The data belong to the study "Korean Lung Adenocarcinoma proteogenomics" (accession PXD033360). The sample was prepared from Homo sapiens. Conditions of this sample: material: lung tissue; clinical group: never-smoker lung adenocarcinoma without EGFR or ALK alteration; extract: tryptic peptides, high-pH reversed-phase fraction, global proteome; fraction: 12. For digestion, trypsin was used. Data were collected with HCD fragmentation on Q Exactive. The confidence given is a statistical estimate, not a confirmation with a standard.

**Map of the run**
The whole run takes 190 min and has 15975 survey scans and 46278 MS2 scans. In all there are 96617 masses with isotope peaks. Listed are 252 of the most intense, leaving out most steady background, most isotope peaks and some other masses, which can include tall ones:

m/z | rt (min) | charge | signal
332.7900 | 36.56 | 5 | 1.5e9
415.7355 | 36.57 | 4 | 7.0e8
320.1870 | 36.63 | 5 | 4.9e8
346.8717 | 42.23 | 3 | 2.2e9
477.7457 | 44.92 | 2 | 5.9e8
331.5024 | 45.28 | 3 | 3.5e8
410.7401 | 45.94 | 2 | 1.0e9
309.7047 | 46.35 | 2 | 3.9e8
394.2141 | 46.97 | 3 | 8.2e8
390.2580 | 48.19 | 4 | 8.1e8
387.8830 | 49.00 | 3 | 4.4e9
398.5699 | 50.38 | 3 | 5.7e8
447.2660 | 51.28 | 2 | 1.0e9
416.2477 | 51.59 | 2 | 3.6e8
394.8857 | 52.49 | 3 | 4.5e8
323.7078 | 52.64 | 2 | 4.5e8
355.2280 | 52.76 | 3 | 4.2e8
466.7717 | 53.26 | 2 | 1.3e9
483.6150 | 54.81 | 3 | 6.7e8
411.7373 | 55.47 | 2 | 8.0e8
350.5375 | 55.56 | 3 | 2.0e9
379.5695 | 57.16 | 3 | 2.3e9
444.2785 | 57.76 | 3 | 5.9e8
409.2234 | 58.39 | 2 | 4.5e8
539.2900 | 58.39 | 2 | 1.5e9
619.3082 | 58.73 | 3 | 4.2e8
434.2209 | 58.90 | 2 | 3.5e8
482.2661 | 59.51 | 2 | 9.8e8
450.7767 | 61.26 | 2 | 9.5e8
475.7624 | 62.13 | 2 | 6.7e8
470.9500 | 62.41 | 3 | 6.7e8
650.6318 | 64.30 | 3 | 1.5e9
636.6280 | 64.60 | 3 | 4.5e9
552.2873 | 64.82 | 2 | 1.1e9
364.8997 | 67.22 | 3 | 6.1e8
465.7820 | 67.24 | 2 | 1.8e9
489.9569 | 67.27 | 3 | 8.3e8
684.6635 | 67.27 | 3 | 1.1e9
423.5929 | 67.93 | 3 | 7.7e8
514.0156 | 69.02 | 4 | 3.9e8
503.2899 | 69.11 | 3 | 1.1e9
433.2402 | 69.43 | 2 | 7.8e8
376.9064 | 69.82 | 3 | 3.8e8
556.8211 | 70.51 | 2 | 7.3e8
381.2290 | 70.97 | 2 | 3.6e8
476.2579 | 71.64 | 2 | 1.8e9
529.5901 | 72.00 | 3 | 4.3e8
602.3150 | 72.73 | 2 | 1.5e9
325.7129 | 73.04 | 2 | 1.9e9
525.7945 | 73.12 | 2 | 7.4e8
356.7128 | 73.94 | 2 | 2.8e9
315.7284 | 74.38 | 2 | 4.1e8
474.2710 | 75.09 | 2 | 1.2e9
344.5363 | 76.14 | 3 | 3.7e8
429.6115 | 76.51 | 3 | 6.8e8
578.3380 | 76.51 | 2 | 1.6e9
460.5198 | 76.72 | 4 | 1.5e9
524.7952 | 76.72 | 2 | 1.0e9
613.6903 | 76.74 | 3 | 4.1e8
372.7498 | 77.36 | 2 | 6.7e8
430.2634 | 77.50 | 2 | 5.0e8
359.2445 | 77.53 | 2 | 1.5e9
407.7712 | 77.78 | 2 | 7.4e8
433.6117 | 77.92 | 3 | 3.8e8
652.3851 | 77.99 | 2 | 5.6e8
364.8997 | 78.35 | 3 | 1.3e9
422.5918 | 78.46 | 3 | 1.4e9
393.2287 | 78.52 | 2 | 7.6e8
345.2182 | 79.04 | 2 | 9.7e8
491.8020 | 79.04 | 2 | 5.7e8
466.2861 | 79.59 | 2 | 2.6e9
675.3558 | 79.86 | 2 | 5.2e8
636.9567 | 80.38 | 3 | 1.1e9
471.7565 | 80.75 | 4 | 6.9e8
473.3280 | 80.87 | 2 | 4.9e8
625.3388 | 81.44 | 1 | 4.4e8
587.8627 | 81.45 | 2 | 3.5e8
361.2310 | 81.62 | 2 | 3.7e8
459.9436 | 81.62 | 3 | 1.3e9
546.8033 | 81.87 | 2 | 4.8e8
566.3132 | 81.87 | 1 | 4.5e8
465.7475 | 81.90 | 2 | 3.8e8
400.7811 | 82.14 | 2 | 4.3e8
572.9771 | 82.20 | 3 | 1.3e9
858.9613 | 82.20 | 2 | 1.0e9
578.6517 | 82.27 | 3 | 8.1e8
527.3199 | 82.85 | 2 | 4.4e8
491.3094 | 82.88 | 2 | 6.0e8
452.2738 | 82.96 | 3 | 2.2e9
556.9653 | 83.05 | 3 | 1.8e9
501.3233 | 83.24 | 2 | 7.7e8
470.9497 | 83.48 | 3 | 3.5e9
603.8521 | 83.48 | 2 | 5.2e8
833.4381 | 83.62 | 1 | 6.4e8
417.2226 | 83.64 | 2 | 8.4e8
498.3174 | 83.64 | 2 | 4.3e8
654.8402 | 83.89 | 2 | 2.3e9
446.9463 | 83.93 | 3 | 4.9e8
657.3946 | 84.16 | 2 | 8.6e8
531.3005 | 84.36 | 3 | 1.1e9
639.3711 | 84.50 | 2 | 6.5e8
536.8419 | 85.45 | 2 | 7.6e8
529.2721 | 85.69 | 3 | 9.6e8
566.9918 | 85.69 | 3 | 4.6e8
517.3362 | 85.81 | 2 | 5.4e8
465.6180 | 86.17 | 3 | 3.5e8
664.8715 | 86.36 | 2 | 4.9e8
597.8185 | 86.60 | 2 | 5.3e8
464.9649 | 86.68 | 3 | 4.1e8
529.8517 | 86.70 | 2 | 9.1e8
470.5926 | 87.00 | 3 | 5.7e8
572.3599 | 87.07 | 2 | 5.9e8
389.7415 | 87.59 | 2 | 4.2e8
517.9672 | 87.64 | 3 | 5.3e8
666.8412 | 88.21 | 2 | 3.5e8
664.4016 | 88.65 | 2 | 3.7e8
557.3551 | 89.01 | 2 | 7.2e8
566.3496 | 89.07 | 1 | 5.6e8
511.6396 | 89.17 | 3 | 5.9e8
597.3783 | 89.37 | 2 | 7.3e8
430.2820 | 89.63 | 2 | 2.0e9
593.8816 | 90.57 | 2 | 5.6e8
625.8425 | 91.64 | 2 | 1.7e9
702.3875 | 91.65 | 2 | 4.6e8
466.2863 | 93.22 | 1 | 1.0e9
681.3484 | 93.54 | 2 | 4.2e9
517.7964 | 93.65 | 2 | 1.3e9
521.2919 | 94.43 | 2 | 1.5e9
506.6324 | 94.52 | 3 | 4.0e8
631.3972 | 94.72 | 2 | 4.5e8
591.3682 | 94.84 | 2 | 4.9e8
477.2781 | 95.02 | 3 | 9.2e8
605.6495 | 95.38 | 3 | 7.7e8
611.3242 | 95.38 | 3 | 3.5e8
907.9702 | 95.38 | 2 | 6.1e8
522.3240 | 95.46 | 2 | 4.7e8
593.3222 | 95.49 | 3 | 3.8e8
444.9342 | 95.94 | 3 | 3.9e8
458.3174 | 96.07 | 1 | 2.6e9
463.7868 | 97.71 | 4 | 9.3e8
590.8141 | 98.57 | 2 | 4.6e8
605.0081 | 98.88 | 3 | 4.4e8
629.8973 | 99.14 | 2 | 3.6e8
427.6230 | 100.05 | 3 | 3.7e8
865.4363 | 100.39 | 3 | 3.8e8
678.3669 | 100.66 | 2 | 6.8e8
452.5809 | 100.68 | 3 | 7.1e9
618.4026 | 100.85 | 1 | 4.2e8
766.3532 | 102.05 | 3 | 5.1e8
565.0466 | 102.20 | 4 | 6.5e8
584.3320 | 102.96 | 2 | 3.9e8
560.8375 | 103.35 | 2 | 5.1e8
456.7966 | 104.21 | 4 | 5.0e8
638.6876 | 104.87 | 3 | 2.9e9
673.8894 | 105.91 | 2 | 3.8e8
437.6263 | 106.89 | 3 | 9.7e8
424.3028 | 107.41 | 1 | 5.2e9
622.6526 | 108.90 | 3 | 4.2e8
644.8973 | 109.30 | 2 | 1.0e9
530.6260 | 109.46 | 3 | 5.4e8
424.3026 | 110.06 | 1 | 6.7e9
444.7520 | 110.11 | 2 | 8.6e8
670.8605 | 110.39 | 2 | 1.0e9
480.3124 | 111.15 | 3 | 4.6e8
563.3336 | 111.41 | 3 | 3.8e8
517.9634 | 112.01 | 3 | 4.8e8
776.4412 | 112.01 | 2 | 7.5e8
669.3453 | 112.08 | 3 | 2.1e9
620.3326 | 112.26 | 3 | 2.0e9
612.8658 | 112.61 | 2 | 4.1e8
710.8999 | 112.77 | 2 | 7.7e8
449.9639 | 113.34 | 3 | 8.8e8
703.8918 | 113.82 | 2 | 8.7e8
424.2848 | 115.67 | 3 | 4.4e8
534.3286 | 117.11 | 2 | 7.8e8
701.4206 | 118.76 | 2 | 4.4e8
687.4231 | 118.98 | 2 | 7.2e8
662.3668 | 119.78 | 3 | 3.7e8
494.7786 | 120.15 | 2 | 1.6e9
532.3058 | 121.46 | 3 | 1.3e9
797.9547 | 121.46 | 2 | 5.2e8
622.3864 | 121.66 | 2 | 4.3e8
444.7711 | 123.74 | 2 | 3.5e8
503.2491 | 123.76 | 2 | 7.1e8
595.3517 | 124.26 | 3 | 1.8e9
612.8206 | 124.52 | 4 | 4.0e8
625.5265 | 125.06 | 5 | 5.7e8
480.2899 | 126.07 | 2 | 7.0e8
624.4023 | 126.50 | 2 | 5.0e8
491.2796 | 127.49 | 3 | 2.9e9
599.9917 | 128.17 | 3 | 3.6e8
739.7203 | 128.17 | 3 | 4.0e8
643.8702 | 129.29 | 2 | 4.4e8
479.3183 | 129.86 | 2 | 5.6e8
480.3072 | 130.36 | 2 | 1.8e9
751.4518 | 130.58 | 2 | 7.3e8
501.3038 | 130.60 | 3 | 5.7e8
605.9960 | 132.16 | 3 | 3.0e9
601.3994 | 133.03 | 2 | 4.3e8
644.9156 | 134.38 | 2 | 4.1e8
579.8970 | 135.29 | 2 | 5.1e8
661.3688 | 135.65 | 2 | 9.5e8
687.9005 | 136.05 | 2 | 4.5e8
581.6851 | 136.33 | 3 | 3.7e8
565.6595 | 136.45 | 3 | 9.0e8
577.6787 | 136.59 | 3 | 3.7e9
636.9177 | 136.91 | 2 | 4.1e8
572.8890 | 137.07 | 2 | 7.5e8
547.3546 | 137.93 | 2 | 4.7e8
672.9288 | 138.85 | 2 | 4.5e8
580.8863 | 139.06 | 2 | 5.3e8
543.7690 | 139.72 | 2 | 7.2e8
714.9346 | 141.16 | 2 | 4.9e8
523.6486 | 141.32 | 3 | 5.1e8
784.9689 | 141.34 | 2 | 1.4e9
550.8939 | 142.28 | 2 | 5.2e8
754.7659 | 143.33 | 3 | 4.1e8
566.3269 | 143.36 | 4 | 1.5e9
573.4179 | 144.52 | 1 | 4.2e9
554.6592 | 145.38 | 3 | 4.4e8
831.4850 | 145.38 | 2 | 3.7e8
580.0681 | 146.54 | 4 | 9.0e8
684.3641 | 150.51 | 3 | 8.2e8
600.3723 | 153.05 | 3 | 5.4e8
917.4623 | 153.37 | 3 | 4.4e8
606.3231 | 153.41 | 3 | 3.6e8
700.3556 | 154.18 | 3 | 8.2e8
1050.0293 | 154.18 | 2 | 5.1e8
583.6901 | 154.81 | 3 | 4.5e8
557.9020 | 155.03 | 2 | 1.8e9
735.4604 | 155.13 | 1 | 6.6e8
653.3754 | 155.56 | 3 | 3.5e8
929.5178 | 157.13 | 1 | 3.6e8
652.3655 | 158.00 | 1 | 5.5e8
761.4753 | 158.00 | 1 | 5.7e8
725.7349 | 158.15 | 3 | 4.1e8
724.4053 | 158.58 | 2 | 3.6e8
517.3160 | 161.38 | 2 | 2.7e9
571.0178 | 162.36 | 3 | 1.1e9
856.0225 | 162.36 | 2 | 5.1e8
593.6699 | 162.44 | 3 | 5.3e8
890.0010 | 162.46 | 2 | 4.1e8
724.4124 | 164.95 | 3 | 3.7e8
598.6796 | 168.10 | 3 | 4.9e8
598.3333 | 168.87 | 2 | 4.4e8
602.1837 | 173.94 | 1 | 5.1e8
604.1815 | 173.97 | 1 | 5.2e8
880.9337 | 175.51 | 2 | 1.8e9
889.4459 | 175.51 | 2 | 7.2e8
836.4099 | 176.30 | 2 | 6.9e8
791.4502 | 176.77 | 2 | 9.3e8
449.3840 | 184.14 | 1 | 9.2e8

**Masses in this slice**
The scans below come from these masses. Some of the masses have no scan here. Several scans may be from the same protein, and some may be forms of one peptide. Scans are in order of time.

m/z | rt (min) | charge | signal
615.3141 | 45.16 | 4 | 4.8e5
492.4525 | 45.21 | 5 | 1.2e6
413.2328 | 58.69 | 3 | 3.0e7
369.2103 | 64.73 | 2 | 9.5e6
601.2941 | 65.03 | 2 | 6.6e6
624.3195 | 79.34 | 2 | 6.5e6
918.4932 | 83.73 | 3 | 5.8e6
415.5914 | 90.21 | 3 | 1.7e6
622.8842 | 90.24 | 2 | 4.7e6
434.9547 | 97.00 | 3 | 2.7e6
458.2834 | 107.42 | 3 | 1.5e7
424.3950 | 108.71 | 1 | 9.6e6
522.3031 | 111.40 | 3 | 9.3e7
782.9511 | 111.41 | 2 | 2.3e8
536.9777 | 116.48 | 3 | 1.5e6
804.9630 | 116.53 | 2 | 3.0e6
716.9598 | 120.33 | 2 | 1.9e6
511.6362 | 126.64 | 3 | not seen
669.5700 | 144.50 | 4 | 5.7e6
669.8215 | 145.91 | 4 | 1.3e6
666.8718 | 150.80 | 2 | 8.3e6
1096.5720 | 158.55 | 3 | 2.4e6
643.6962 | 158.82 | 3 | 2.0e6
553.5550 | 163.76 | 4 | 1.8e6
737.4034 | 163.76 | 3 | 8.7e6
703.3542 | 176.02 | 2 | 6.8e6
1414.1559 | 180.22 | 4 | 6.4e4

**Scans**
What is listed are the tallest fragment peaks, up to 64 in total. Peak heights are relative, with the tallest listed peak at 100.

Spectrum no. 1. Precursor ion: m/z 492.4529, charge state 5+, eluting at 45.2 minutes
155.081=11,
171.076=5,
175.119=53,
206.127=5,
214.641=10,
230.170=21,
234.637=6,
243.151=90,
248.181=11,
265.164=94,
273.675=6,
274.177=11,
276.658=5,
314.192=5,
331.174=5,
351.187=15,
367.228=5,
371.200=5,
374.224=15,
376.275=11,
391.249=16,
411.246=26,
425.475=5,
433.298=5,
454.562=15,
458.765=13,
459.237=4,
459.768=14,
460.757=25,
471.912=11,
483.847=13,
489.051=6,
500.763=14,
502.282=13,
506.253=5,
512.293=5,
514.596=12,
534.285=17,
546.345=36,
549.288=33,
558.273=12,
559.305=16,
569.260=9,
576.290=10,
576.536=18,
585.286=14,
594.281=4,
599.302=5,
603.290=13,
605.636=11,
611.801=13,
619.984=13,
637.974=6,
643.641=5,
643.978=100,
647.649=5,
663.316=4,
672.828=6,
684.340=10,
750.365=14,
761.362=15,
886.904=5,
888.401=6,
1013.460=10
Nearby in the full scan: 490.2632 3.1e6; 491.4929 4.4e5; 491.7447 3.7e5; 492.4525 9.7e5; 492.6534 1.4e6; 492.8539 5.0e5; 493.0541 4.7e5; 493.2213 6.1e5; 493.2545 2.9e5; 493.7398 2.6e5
Match: [TMT6plex]-SGQGSDRGSGSRPGIEGDTPRR
Certainty: 99%
Protein: Isoform LCRMP-4 of Dihydropyrimidinase-related protein 3 (DPYSL3, Q14195-2)
Fragment annotation: {"175.119": "y1", "214.641": "y3++", "265.164": "y4++", "351.187": "y6++", "500.763": "y9++", "549.288": "y10++", "514.596": "y15+++", "374.224": "b2", "502.282": "b3", "559.305": "b4", "761.362": "b6", "459.237": "b7++", "603.290": "b11++", "454.562": "b12+++", "605.636": "b17+++", "643.978": "b18+++", "314.192": "y2-NH3", "411.246": "y3-NH3", "206.127": "y3-NH3++", "512.293": "y4-NH3", "684.340": "y6-NH3", "594.281": "b11-H2O++", "672.828": "b12-NH3++", "489.051": "precursor-NH3^5", "155.081": "internal PG", "569.260": "internal PGIEGD", "230.170": "cleaved tag"}

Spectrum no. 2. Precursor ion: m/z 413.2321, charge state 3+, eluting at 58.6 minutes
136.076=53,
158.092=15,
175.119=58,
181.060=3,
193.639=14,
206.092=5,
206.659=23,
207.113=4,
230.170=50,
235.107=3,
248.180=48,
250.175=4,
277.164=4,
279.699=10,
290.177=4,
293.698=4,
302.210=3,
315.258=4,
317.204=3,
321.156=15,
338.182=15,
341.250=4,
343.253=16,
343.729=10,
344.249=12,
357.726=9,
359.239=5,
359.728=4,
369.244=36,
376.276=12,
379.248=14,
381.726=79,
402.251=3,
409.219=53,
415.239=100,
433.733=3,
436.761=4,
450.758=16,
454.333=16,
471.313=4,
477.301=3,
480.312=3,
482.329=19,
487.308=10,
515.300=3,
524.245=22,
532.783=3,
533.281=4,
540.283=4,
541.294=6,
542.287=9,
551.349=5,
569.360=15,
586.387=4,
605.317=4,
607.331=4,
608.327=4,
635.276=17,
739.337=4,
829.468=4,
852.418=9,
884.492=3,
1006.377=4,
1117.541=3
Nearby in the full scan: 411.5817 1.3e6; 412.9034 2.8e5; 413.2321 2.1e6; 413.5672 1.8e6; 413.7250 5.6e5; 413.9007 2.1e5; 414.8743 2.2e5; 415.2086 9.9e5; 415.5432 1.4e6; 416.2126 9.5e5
Match: [TMT6plex]-RLSQDAYR
Certainty: 99%
Protein: Putative neutrophil cytosol factor 1B (NCF1B, A6NI72) (or a close relative)
Fragment annotation: {"175.119": "y1", "338.182": "y2", "409.219": "y3", "524.245": "y4", "739.337": "y6", "852.418": "y7", "193.639": "b1++", "586.387": "b3", "293.698": "b3++", "357.726": "b4++", "829.468": "b5", "415.239": "b5++", "450.758": "b6++", "158.092": "y1-NH3", "321.156": "y2-NH3", "635.276": "y5-NH3", "482.329": "b2-NH3", "569.360": "b3-NH3", "207.113": "internal AY-CO", "235.107": "internal AY", "136.076": "immonium Y", "230.170": "cleaved tag"}

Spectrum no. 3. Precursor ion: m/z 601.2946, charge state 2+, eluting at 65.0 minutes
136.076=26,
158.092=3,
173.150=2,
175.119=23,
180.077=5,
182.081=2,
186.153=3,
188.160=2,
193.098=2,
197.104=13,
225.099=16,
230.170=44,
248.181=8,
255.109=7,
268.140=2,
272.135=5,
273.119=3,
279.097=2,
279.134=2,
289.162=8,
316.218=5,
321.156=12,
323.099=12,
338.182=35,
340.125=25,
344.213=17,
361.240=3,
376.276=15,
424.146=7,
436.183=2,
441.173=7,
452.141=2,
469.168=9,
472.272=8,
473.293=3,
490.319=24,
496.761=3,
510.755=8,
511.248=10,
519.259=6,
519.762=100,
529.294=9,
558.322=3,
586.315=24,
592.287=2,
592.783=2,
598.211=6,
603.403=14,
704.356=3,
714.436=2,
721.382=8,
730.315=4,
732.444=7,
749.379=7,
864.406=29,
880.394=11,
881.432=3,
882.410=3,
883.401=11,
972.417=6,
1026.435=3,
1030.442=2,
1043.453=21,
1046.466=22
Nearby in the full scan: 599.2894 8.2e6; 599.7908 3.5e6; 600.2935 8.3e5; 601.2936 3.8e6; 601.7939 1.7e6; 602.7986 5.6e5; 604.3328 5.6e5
Match: [TMT6plex]-NQGGYDRY
Certainty: 99%
Protein: RNA-binding protein 3 (RBM3, P98179)
Fragment annotation: {"182.081": "y1", "338.182": "y2", "730.315": "y6", "344.213": "b1", "472.272": "b2", "529.294": "b3", "586.315": "b4", "749.379": "b5", "864.406": "b6", "510.755": "b7++", "321.156": "y2-NH3", "436.183": "y3-NH3", "316.218": "a1", "558.322": "a4", "721.382": "a5", "592.287": "precursor-H2O++", "592.783": "precursor-NH3++", "136.076": "immonium Y", "230.170": "cleaved tag"}

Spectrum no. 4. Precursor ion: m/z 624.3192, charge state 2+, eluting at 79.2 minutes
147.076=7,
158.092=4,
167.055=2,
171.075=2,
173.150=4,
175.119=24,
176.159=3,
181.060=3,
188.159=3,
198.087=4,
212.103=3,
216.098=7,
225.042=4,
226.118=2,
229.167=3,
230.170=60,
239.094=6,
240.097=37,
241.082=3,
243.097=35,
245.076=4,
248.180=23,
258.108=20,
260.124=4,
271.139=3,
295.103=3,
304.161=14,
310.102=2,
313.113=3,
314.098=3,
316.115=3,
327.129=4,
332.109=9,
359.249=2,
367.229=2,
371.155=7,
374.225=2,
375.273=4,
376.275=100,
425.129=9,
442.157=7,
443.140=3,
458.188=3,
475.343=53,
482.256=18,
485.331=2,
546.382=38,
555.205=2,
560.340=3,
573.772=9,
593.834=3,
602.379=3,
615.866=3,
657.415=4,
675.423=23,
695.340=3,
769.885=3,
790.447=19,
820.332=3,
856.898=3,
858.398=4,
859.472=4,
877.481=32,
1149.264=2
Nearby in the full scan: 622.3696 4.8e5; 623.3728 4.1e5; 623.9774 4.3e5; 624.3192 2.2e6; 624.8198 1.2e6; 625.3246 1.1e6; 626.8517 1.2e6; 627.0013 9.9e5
Match: [Acetyl]-AEQSDEAVK[TMT6plex]
Certainty: 99%
Protein: Cytochrome b5 (CYB5A, P00167)
Fragment annotation: {"376.275": "y1", "475.343": "y2", "546.382": "y3", "675.423": "y4", "790.447": "y5", "877.481": "y6", "243.097": "b2", "371.155": "b3", "458.188": "b4", "359.249": "y1-NH3", "657.415": "y4-H2O", "859.472": "y6-H2O", "555.205": "b5-H2O", "198.087": "internal QS-H2O", "216.098": "internal QS", "240.097": "internal EQ-H2O", "245.076": "internal DE", "258.108": "internal EQ", "314.098": "internal SDE-H2O", "316.115": "internal DEA", "332.109": "internal SDE", "230.170": "cleaved tag"}

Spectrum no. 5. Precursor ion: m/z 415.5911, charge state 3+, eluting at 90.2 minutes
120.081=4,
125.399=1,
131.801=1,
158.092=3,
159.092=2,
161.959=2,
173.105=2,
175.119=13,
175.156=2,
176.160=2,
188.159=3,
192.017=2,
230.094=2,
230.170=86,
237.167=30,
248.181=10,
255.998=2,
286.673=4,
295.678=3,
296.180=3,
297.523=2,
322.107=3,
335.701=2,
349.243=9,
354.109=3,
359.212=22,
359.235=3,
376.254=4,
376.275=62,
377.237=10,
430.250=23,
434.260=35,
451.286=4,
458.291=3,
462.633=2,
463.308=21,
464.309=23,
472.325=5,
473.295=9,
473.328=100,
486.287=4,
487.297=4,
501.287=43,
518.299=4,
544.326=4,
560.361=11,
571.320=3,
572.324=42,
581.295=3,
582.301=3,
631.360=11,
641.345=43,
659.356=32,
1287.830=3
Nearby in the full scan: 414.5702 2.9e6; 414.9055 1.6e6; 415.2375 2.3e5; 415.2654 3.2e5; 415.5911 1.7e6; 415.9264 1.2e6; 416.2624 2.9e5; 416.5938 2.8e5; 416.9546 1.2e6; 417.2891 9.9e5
Match: [TMT6plex]-EAAASLPK[TMT6plex]
Certainty: 99%
Protein: Fibronectin type III domain-containing protein 1 (FNDC1, Q4ZHG4)
Fragment annotation: {"376.275": "y1", "473.328": "y2", "237.167": "y2++", "359.212": "b1", "430.250": "b2", "501.287": "b3", "572.324": "b4", "659.356": "b5", "641.345": "b5-H2O", "473.295": "a3", "544.326": "a4", "631.360": "a5", "230.170": "cleaved tag"}

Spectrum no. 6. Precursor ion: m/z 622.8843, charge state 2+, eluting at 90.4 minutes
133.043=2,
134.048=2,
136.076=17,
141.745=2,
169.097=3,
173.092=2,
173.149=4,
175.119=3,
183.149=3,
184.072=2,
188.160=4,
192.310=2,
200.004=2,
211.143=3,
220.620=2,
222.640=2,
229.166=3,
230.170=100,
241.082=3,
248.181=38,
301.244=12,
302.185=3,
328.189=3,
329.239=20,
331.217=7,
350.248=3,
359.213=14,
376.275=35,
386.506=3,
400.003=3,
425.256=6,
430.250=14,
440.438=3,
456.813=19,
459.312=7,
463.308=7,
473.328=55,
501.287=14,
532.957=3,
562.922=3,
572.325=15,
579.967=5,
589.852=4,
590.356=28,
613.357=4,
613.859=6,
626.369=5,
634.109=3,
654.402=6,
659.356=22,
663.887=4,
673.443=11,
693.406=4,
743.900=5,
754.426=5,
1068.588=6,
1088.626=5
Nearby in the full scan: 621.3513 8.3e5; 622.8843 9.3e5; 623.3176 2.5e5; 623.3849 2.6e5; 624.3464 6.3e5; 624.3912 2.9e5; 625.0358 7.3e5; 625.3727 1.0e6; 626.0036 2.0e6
Same neutral mass as scan 5, at another charge and at about the same time. The peaks in common include that scan's b1, b2, b3, b4, b5, y1 and y2.
Match: [TMT6plex]-EAAASLPK[TMT6plex]
Certainty: 99%
Protein: Fibronectin type III domain-containing protein 1 (FNDC1, Q4ZHG4)
Fragment annotation: {"376.275": "y1", "473.328": "y2", "673.443": "y4", "359.213": "b1", "430.250": "b2", "501.287": "b3", "572.325": "b4", "659.356": "b5", "754.426": "b6-H2O", "331.217": "a1", "230.170": "cleaved tag"}

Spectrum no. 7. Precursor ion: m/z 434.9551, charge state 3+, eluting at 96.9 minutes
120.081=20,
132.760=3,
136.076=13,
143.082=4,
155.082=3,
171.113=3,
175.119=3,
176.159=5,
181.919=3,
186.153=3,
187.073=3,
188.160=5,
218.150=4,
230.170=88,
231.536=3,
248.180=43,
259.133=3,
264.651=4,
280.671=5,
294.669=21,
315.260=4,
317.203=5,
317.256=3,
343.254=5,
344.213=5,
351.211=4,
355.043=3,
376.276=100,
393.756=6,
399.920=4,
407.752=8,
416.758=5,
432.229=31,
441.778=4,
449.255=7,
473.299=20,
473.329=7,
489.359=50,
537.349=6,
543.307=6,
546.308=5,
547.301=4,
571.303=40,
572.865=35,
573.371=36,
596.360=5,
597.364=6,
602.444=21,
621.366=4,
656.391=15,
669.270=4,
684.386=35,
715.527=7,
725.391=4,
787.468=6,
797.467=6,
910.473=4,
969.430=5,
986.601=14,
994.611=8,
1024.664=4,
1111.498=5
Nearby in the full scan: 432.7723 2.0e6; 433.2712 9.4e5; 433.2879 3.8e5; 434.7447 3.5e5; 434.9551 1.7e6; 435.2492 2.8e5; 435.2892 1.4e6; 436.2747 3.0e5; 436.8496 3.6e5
Match: [TMT6plex]-SDRLLIK[TMT6plex]
Certainty: 90%
Protein: Isoform LCRMP-4 of Dihydropyrimidinase-related protein 3 (DPYSL3, Q14195-2) (or a close relative)
Fragment annotation: {"376.276": "y1", "489.359": "y2", "602.444": "y3", "715.527": "y4", "317.203": "b1", "432.229": "b2", "294.669": "b3++", "351.211": "b4++", "407.752": "b5++", "571.303": "b3-NH3", "684.386": "b4-NH3", "797.467": "b5-NH3", "230.170": "cleaved tag"}

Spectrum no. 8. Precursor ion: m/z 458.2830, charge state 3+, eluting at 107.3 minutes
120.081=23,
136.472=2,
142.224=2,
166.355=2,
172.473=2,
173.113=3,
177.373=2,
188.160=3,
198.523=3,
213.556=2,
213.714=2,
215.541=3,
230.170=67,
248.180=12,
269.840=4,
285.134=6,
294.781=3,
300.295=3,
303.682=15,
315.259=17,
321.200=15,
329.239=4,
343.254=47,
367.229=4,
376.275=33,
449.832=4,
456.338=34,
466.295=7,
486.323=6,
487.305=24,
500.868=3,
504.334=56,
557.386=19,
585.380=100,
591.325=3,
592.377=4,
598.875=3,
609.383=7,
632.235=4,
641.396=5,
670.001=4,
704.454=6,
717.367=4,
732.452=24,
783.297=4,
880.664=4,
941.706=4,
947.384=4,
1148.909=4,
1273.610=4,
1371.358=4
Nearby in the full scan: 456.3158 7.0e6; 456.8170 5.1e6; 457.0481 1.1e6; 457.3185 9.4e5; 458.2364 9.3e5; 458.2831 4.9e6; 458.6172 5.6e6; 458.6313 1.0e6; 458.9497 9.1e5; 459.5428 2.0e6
Match: [TMT6plex]-ILEFHQK[TMT6plex]
Certainty: 99%
Protein: FERM, ARHGEF and pleckstrin domain-containing protein 2 (FARP2, O94887)
Fragment annotation: {"376.275": "y1", "504.334": "y2", "641.396": "y3", "321.200": "y3++", "343.254": "b1", "456.338": "b2", "585.380": "b3", "732.452": "b4", "486.323": "y2-H2O", "487.305": "y2-NH3", "315.259": "a1", "557.386": "a3", "704.454": "a4", "285.134": "internal FH", "120.081": "immonium F", "230.170": "cleaved tag"}

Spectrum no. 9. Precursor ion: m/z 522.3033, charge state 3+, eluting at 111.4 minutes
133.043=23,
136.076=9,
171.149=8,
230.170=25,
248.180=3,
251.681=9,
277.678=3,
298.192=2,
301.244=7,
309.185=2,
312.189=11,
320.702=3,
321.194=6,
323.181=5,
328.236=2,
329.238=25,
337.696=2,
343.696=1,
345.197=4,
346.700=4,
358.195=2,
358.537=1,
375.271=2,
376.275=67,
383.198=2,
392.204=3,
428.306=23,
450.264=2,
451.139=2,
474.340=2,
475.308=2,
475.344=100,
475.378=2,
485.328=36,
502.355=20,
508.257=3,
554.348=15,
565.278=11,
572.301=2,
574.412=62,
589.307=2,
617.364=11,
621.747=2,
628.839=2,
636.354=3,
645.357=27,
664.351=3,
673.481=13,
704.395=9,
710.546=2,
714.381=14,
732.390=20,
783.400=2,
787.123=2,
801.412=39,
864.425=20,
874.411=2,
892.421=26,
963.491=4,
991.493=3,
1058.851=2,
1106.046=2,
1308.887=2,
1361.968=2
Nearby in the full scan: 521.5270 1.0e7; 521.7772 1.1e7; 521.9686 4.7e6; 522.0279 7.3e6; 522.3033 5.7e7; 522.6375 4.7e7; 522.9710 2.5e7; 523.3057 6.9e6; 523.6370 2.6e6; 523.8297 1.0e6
Match: [TMT6plex]-VVGC[Carbamidomethyl]SC[Carbamidomethyl]VVVK[TMT6plex]
Certainty: 99%
Protein: Small ribosomal subunit protein eS12 (RPS12, P25398)
Fragment annotation: {"376.275": "y1", "475.344": "y2", "574.412": "y3", "673.481": "y4", "329.238": "b1", "428.306": "b2", "485.328": "b3", "645.357": "b4", "732.390": "b5", "892.421": "b6", "991.493": "b7", "714.381": "b5-H2O", "874.411": "b6-H2O", "301.244": "a1", "617.364": "a4", "704.395": "a5", "864.425": "a6", "963.491": "a7", "133.043": "immonium C(cam)", "230.170": "cleaved tag"}

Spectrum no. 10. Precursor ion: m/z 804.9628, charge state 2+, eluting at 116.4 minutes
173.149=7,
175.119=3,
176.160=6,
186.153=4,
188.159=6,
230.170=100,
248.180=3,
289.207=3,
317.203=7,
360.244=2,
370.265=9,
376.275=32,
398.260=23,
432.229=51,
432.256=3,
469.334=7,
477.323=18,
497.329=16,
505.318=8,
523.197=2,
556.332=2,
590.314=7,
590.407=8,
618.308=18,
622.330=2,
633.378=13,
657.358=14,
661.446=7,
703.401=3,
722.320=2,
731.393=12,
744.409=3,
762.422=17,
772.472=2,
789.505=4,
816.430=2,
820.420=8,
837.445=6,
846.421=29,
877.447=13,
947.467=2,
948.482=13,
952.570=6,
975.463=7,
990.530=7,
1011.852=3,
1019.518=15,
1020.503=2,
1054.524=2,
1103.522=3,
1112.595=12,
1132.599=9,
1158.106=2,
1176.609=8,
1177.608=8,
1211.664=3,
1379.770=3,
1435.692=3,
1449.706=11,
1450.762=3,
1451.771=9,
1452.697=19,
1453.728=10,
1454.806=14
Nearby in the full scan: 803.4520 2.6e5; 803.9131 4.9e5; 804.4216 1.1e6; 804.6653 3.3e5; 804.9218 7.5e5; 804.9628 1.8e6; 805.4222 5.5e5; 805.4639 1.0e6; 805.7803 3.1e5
Match: [TMT6plex]-PAVC[Carbamidomethyl]YQAITK[TMT6plex]
Certainty: 99%
Protein: Cytokine-like nuclear factor N-PAC (GLYR1, Q49A26)
Fragment annotation: {"376.275": "y1", "477.323": "y2", "590.407": "y3", "661.446": "y4", "789.505": "y5", "952.570": "y6", "1112.595": "y7", "1211.664": "y8", "398.260": "b2", "497.329": "b3", "657.358": "b4", "820.420": "b5", "948.482": "b6", "1019.518": "b7", "1132.599": "b8", "772.472": "y5-NH3", "370.265": "a2", "469.334": "a3", "523.197": "internal C[Carbamidomethyl]YQA", "230.170": "cleaved tag"}

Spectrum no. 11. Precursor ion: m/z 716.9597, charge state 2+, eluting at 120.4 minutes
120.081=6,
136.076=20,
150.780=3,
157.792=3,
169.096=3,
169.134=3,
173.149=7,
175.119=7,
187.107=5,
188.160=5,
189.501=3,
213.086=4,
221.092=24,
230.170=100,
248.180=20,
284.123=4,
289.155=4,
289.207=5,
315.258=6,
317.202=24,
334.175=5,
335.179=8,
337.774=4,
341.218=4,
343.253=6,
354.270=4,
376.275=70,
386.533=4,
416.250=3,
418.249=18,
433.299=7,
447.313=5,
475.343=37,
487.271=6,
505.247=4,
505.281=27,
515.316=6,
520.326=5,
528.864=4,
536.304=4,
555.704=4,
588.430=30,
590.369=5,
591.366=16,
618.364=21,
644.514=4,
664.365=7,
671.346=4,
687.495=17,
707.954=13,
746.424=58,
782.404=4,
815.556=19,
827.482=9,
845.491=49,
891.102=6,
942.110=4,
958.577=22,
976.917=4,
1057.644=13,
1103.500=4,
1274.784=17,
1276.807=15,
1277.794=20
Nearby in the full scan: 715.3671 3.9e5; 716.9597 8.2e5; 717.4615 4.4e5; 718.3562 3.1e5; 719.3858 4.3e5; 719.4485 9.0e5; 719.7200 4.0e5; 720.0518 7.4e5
Match: [TMT6plex]-STSIQVIVK[TMT6plex]
Certainty: 99%
Protein: DNA mismatch repair protein Mlh1 (MLH1, P40692)
Fragment annotation: {"376.275": "y1", "475.343": "y2", "588.430": "y3", "687.495": "y4", "815.556": "y5", "317.202": "b1", "418.249": "b2", "505.281": "b3", "618.364": "b4", "746.424": "b5", "845.491": "b6", "958.577": "b7", "1057.644": "b8", "487.271": "b3-H2O", "827.482": "b6-H2O", "289.207": "a1", "590.369": "a4", "707.954": "precursor-H2O++", "341.218": "internal IQV", "230.170": "cleaved tag"}

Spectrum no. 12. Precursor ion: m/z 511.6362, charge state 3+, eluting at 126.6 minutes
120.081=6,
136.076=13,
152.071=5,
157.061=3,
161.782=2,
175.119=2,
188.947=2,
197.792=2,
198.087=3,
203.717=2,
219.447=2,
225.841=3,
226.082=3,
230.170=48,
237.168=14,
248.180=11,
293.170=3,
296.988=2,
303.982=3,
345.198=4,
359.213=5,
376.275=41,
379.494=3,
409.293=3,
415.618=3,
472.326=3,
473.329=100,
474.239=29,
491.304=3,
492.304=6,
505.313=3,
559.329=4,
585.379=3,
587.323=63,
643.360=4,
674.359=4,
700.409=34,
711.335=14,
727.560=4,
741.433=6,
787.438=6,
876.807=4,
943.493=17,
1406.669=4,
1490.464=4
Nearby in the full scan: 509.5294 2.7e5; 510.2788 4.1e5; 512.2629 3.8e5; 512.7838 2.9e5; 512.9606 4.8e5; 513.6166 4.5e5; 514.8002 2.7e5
Match: [TMT6plex]-EDLLSSSVPK[TMT6plex]
Certainty: 99%
Protein: Fibronectin type III domain-containing protein 1 (FNDC1, Q4ZHG4)
Fragment annotation: {"376.275": "y1", "473.329": "y2", "237.168": "y2++", "359.213": "b1", "474.239": "b2", "587.323": "b3", "700.409": "b4", "787.438": "b5", "943.493": "b7-H2O", "559.329": "a3", "230.170": "cleaved tag"}

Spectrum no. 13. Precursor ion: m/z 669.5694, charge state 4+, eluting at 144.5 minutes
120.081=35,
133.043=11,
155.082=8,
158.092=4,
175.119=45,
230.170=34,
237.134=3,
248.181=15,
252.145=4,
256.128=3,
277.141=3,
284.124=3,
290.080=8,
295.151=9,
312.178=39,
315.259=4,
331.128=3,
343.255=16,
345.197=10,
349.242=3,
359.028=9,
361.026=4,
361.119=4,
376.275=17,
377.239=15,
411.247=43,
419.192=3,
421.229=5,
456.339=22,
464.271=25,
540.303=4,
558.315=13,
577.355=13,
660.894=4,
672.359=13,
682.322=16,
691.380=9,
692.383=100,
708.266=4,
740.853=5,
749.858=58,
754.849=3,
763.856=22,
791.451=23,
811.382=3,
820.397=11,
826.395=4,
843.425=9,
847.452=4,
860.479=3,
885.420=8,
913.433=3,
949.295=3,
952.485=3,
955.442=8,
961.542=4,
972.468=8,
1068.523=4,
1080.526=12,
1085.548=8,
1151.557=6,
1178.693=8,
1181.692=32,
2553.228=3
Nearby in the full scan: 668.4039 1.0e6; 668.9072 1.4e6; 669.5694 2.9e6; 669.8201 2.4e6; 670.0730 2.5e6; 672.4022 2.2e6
Match: [TMT6plex]-FSLDVC[Carbamidomethyl]EAM[Oxidation]EYLEGNNFVHR
Certainty: 99%
Protein: Tyrosine-protein kinase CSK (CSK, P41240)
Fragment annotation: {"175.119": "y1", "312.178": "y2", "411.247": "y3", "558.315": "y4", "672.359": "y5", "843.425": "y7", "972.468": "y8", "1085.548": "y9", "377.239": "b1", "464.271": "b2", "577.355": "b3", "692.383": "b4", "791.451": "b5", "1080.526": "b7", "1151.557": "b8", "158.092": "y1-NH3", "295.151": "y2-NH3", "540.303": "y4-H2O", "826.395": "y7-NH3", "955.442": "y8-NH3", "1068.523": "y9-NH3", "349.242": "a1", "237.134": "internal VH", "290.080": "internal C[Carbamidomethyl]E", "361.119": "internal C[Carbamidomethyl]EA", "120.081": "immonium F", "133.043": "immonium C(cam)", "230.170": "cleaved tag"}

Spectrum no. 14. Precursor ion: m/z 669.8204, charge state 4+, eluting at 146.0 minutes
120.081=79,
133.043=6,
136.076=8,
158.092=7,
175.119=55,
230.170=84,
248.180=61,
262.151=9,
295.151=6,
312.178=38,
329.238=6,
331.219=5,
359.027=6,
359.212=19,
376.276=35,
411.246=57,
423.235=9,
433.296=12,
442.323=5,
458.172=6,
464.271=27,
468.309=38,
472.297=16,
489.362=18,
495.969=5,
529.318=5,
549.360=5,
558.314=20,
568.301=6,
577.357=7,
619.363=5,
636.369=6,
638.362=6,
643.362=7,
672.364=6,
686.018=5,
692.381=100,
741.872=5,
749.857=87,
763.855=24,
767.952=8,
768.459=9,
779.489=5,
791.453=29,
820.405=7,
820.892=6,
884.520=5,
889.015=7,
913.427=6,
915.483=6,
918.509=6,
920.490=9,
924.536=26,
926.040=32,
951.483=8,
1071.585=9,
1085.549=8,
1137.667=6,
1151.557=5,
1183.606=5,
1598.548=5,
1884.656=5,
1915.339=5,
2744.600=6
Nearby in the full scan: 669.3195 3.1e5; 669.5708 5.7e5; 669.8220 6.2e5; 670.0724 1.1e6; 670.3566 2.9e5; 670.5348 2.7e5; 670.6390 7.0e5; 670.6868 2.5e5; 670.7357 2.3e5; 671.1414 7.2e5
Match: [TMT6plex]-FSLDVC[Carbamidomethyl]EAM[Oxidation]EYLEGNNFVHR picked at isotope +1
Certainty: 90%
Protein: Tyrosine-protein kinase CSK (CSK, P41240)
Fragment annotation: {"175.119": "y1", "312.178": "y2", "411.246": "y3", "558.314": "y4", "672.364": "y5", "1085.549": "y9", "464.271": "b2", "577.357": "b3", "692.381": "b4", "791.453": "b5", "951.483": "b6", "1151.557": "b8", "158.092": "y1-NH3", "295.151": "y2-NH3", "549.360": "a3", "120.081": "immonium F", "133.043": "immonium C(cam)", "136.076": "immonium Y", "230.170": "cleaved tag"}

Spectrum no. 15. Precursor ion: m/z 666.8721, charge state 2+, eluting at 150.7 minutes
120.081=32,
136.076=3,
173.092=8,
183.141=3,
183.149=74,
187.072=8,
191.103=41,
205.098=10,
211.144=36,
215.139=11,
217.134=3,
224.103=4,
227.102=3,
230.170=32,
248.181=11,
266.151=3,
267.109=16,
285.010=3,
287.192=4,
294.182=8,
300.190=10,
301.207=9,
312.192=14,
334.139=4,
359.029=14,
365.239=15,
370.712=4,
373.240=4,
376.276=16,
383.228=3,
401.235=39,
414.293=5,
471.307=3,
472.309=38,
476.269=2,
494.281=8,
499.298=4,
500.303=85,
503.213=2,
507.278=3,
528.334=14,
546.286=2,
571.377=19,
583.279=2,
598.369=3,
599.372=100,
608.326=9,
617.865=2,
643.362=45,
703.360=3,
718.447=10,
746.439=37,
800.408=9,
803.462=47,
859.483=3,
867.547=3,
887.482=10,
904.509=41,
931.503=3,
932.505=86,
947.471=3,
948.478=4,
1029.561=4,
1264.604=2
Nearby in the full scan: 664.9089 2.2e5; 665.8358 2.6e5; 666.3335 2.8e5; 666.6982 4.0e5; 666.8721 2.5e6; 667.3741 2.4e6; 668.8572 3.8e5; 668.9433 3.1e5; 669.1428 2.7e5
Match: [TMT6plex]-GNVVFGEPITA
Certainty: 99%
Protein: Isoform LCRMP-4 of Dihydropyrimidinase-related protein 3 (DPYSL3, Q14195-2) (or a close relative)
Fragment annotation: {"191.103": "y2", "287.192": "b1", "401.235": "b2", "500.303": "b3", "599.372": "b4", "746.439": "b5", "803.462": "b6", "932.505": "b7", "1029.561": "b8", "173.092": "y2-H2O", "383.228": "b2-H2O", "373.240": "a2", "472.309": "a3", "571.377": "a4", "718.447": "a5", "904.509": "a7", "183.149": "internal PI-CO", "187.072": "internal GE", "205.098": "internal FG", "211.144": "internal PI", "215.139": "internal IT", "227.102": "internal EP", "294.182": "internal PIT-H2O", "312.192": "internal PIT", "334.139": "internal FGE", "120.081": "immonium F", "230.170": "cleaved tag"}

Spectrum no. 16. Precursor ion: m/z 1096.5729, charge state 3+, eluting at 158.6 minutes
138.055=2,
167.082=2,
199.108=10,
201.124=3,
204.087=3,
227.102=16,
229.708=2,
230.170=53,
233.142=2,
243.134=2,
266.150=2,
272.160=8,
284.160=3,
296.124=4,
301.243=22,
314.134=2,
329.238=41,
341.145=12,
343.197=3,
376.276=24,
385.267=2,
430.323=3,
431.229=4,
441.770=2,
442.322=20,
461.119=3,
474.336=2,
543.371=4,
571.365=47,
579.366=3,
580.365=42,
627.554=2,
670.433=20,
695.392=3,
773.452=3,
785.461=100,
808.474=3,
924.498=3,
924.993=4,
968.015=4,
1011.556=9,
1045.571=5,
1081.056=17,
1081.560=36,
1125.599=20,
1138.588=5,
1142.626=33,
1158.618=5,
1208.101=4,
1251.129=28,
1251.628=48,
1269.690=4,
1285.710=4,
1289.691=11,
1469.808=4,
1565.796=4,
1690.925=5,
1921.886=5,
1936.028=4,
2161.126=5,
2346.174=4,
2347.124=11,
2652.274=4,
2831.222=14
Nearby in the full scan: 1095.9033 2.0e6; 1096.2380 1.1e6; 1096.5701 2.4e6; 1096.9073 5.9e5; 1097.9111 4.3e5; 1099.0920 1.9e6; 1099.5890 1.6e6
Match: [TMT6plex]-VLEVDPENPESSAGYAISAYRLDGFK[TMT6plex] picked at isotope +2
Certainty: 99%
Protein: Antiviral innate immune response effector IFIT1 (IFIT1, P09914)
Fragment annotation: {"376.276": "y1", "580.365": "y3", "695.392": "y4", "808.474": "y5", "1285.710": "y9", "924.498": "y15++", "968.015": "y16++", "2161.126": "y18", "1081.056": "y18++", "1251.129": "y21++", "329.238": "b1", "442.322": "b2", "571.365": "b3", "670.433": "b4", "785.461": "b5", "1011.556": "b7", "1125.599": "b8", "301.243": "a1", "543.371": "a3", "199.108": "internal PE-CO", "201.124": "internal IS", "227.102": "internal PE", "243.134": "internal LE", "272.160": "internal AIS", "296.124": "internal PES-H2O", "314.134": "internal PES", "341.145": "internal PEN", "343.197": "internal AISA", "230.170": "cleaved tag", "924.993": "y15++ isotope", "1081.560": "y18++ isotope", "1251.628": "y21++ isotope"}

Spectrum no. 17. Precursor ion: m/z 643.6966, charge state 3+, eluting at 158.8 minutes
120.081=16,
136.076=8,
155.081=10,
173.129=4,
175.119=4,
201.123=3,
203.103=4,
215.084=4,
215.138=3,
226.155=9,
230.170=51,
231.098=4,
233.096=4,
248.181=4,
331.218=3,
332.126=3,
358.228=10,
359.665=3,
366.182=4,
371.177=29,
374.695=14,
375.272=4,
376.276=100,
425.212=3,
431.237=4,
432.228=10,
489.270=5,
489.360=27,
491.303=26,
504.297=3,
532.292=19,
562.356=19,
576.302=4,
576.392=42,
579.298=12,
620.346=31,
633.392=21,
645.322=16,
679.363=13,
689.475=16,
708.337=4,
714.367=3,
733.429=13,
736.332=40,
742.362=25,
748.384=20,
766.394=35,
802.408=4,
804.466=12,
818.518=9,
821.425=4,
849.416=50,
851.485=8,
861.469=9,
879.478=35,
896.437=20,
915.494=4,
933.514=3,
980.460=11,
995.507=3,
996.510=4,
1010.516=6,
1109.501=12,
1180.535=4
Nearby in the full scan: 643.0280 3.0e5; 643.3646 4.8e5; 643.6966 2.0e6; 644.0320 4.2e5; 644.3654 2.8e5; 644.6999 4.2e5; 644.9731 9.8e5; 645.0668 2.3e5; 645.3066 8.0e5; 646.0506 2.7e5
Match: [TMT6plex]-TSNFSLMTELSIK[TMT6plex]
Certainty: 99%
Protein: Target of rapamycin complex subunit LST8 (MLST8, Q9BVC4)
Fragment annotation: {"376.276": "y1", "489.360": "y2", "576.392": "y3", "689.475": "y4", "818.518": "y5", "331.218": "b1", "532.292": "b3", "679.363": "b4", "766.394": "b5", "879.478": "b6", "1010.516": "b7", "748.384": "b5-H2O", "861.469": "b6-H2O", "504.297": "a3", "851.485": "a6", "120.081": "immonium F", "230.170": "cleaved tag"}

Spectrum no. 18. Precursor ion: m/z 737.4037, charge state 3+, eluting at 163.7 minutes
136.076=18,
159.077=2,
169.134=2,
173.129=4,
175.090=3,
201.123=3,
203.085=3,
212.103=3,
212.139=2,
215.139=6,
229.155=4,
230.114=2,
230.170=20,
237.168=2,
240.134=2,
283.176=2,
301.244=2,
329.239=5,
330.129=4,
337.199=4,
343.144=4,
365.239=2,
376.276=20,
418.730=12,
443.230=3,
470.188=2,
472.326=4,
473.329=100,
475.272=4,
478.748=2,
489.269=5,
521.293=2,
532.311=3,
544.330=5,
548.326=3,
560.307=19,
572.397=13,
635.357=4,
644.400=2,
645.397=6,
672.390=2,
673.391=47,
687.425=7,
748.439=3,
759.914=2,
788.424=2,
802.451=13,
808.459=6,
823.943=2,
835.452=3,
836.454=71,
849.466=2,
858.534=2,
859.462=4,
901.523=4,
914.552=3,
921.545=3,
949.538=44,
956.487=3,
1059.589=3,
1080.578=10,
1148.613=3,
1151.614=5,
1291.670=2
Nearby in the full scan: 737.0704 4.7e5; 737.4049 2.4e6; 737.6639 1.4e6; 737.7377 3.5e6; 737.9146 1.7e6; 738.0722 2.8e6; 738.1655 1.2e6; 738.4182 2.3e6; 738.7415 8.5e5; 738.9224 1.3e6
Match: [TMT6plex]-VC[Carbamidomethyl]ALYIMAGTVDDVPK[TMT6plex]
Certainty: 99%
Protein: Malectin (MLEC, Q14165)
Fragment annotation: {"376.276": "y1", "473.329": "y2", "237.168": "y2++", "572.397": "y3", "687.425": "y4", "802.451": "y5", "901.523": "y6", "1059.589": "y8", "329.239": "b1", "489.269": "b2", "560.307": "b3", "673.391": "b4", "836.454": "b5", "949.538": "b6", "1080.578": "b7", "1151.614": "b8", "521.293": "y8-H2O++", "1291.670": "b10-H2O", "301.244": "a1", "532.311": "a3", "645.397": "a4", "808.459": "a5", "921.545": "a6", "159.077": "internal GT", "173.129": "internal TV-CO", "175.090": "internal MA-CO", "201.123": "internal TV", "203.085": "internal MA", "212.103": "internal AGT-H2O", "230.114": "internal AGT", "330.129": "internal VDD", "136.076": "immonium Y", "230.170": "cleaved tag"}

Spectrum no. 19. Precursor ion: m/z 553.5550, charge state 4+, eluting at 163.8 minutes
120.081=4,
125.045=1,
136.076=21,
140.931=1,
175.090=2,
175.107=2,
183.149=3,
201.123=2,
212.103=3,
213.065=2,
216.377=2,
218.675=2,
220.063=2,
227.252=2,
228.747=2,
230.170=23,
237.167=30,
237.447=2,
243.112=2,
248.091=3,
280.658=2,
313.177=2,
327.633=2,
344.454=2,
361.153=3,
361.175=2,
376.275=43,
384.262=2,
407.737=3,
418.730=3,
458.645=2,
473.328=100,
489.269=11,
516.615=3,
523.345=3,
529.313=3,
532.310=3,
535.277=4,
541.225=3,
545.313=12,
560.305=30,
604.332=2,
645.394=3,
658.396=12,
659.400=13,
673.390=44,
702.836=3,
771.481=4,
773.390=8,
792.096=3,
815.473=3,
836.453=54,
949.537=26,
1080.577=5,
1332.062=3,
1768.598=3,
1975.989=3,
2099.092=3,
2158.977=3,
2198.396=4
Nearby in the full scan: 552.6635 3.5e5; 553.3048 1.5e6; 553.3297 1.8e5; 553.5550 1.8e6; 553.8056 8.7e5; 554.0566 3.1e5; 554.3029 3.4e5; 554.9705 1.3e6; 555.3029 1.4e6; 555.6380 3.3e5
Match: [TMT6plex]-VC[Carbamidomethyl]ALYIMAGTVDDVPK[TMT6plex] picked at isotope +1
Certainty: 99%
Protein: Malectin (MLEC, Q14165)
Fragment annotation: {"376.275": "y1", "473.328": "y2", "237.167": "y2++", "489.269": "b2", "560.305": "b3", "673.390": "b4", "836.453": "b5", "949.537": "b6", "1080.577": "b7", "532.310": "a3", "645.394": "a4", "201.123": "internal TV", "361.153": "internal MAGT", "136.076": "immonium Y", "230.170": "cleaved tag"}

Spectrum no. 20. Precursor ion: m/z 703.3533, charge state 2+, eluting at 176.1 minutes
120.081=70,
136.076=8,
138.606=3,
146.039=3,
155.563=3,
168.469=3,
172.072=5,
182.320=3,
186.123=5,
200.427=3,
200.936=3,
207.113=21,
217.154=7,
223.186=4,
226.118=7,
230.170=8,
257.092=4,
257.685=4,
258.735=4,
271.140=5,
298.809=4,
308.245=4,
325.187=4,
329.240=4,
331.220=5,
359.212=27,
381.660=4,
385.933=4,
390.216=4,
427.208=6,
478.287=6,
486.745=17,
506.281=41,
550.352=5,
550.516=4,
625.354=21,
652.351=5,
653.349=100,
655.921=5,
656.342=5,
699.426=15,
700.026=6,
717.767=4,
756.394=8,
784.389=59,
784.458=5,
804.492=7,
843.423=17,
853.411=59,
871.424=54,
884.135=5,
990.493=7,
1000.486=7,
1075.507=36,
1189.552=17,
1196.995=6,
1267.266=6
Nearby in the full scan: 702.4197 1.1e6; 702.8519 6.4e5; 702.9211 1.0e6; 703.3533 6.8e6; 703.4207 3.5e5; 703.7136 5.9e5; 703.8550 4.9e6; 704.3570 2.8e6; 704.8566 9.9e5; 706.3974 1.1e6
Match: [TMT6plex]-EFFMSFGNVV
Certainty: 99%
Protein: Ras GTPase-activating protein-binding protein 2 (G3BP2, Q9UN86)
Fragment annotation: {"217.154": "y2", "359.212": "b1", "506.281": "b2", "653.349": "b3", "784.389": "b4", "871.424": "b5", "1075.507": "b7", "1189.552": "b8", "853.411": "b5-H2O", "1000.486": "b6-H2O", "331.220": "a1", "478.287": "a2", "625.354": "a3", "756.394": "a4", "843.423": "a5", "172.072": "internal GN", "271.140": "internal GNV", "120.081": "immonium F", "230.170": "cleaved tag"}

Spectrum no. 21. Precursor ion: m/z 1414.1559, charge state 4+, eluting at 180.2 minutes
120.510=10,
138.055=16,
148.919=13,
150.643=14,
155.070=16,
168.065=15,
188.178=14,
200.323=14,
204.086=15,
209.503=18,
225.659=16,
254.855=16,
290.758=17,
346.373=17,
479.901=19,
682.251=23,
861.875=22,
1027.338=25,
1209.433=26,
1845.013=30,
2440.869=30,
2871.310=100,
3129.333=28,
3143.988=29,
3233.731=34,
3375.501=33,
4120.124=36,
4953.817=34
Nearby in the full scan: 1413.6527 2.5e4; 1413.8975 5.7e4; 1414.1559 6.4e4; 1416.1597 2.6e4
Match: unknown

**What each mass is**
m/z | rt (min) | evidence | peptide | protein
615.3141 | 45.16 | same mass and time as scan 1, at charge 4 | [TMT6plex]-SGQGSDRGSGSRPGIEGDTPRR | DPYSL3
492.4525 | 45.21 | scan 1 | [TMT6plex]-SGQGSDRGSGSRPGIEGDTPRR | DPYSL3
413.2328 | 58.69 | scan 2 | [TMT6plex]-RLSQDAYR | NCF1B (or a close relative)
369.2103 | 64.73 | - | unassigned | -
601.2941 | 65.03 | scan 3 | [TMT6plex]-NQGGYDRY | RBM3
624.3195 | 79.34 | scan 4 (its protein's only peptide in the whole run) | [Acetyl]-AEQSDEAVK[TMT6plex] | CYB5A (rests on one peptide)
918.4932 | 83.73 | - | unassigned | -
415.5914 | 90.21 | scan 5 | [TMT6plex]-EAAASLPK[TMT6plex] | FNDC1
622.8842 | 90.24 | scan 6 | [TMT6plex]-EAAASLPK[TMT6plex] | FNDC1
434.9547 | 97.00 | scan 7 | [TMT6plex]-SDRLLIK[TMT6plex] | DPYSL3 (or a close relative)
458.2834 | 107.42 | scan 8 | [TMT6plex]-ILEFHQK[TMT6plex] | FARP2
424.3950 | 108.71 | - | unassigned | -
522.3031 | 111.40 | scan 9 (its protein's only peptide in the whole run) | [TMT6plex]-VVGC[Carbamidomethyl]SC[Carbamidomethyl]VVVK[TMT6plex] | RPS12 (rests on one peptide)
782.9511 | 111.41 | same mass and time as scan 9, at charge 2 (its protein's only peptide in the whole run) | [TMT6plex]-VVGC[Carbamidomethyl]SC[Carbamidomethyl]VVVK[TMT6plex] | RPS12 (rests on one peptide)
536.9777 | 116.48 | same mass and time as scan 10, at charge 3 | [TMT6plex]-PAVC[Carbamidomethyl]YQAITK[TMT6plex] | GLYR1
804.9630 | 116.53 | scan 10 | [TMT6plex]-PAVC[Carbamidomethyl]YQAITK[TMT6plex] | GLYR1
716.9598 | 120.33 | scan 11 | [TMT6plex]-STSIQVIVK[TMT6plex] | MLH1
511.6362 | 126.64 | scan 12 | [TMT6plex]-EDLLSSSVPK[TMT6plex] | FNDC1
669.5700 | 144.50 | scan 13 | [TMT6plex]-FSLDVC[Carbamidomethyl]EAM[Oxidation]EYLEGNNFVHR | CSK
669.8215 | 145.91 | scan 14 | [TMT6plex]-FSLDVC[Carbamidomethyl]EAM[Oxidation]EYLEGNNFVHR picked at isotope +1 | CSK
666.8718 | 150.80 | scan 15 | [TMT6plex]-GNVVFGEPITA | DPYSL3 (or a close relative)
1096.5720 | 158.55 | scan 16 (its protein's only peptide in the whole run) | [TMT6plex]-VLEVDPENPESSAGYAISAYRLDGFK[TMT6plex] picked at isotope +2 | IFIT1 (rests on one peptide)
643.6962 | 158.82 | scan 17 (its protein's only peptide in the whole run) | [TMT6plex]-TSNFSLMTELSIK[TMT6plex] | MLST8 (rests on one peptide)
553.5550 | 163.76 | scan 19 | [TMT6plex]-VC[Carbamidomethyl]ALYIMAGTVDDVPK[TMT6plex] picked at isotope +1 | MLEC
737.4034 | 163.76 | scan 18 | [TMT6plex]-VC[Carbamidomethyl]ALYIMAGTVDDVPK[TMT6plex] | MLEC
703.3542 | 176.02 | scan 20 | [TMT6plex]-EFFMSFGNVV | G3BP2
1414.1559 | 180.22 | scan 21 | unassigned | -

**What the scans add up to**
- Scans 1, 7 and 15: 3 peptides of Isoform LCRMP-4 of Dihydropyrimidinase-related protein 3 (DPYSL3, Q14195-2). These scans cover residues 67-88, 128-134 and 385-395 of its 684 residues. 2 of the peptides could also come from a close relative.
- Scans 5, 6 and 12: 2 peptides of Fibronectin type III domain-containing protein 1 (FNDC1, Q4ZHG4). These scans cover residues 1102-1109 and 1193-1202 of its 1894 residues.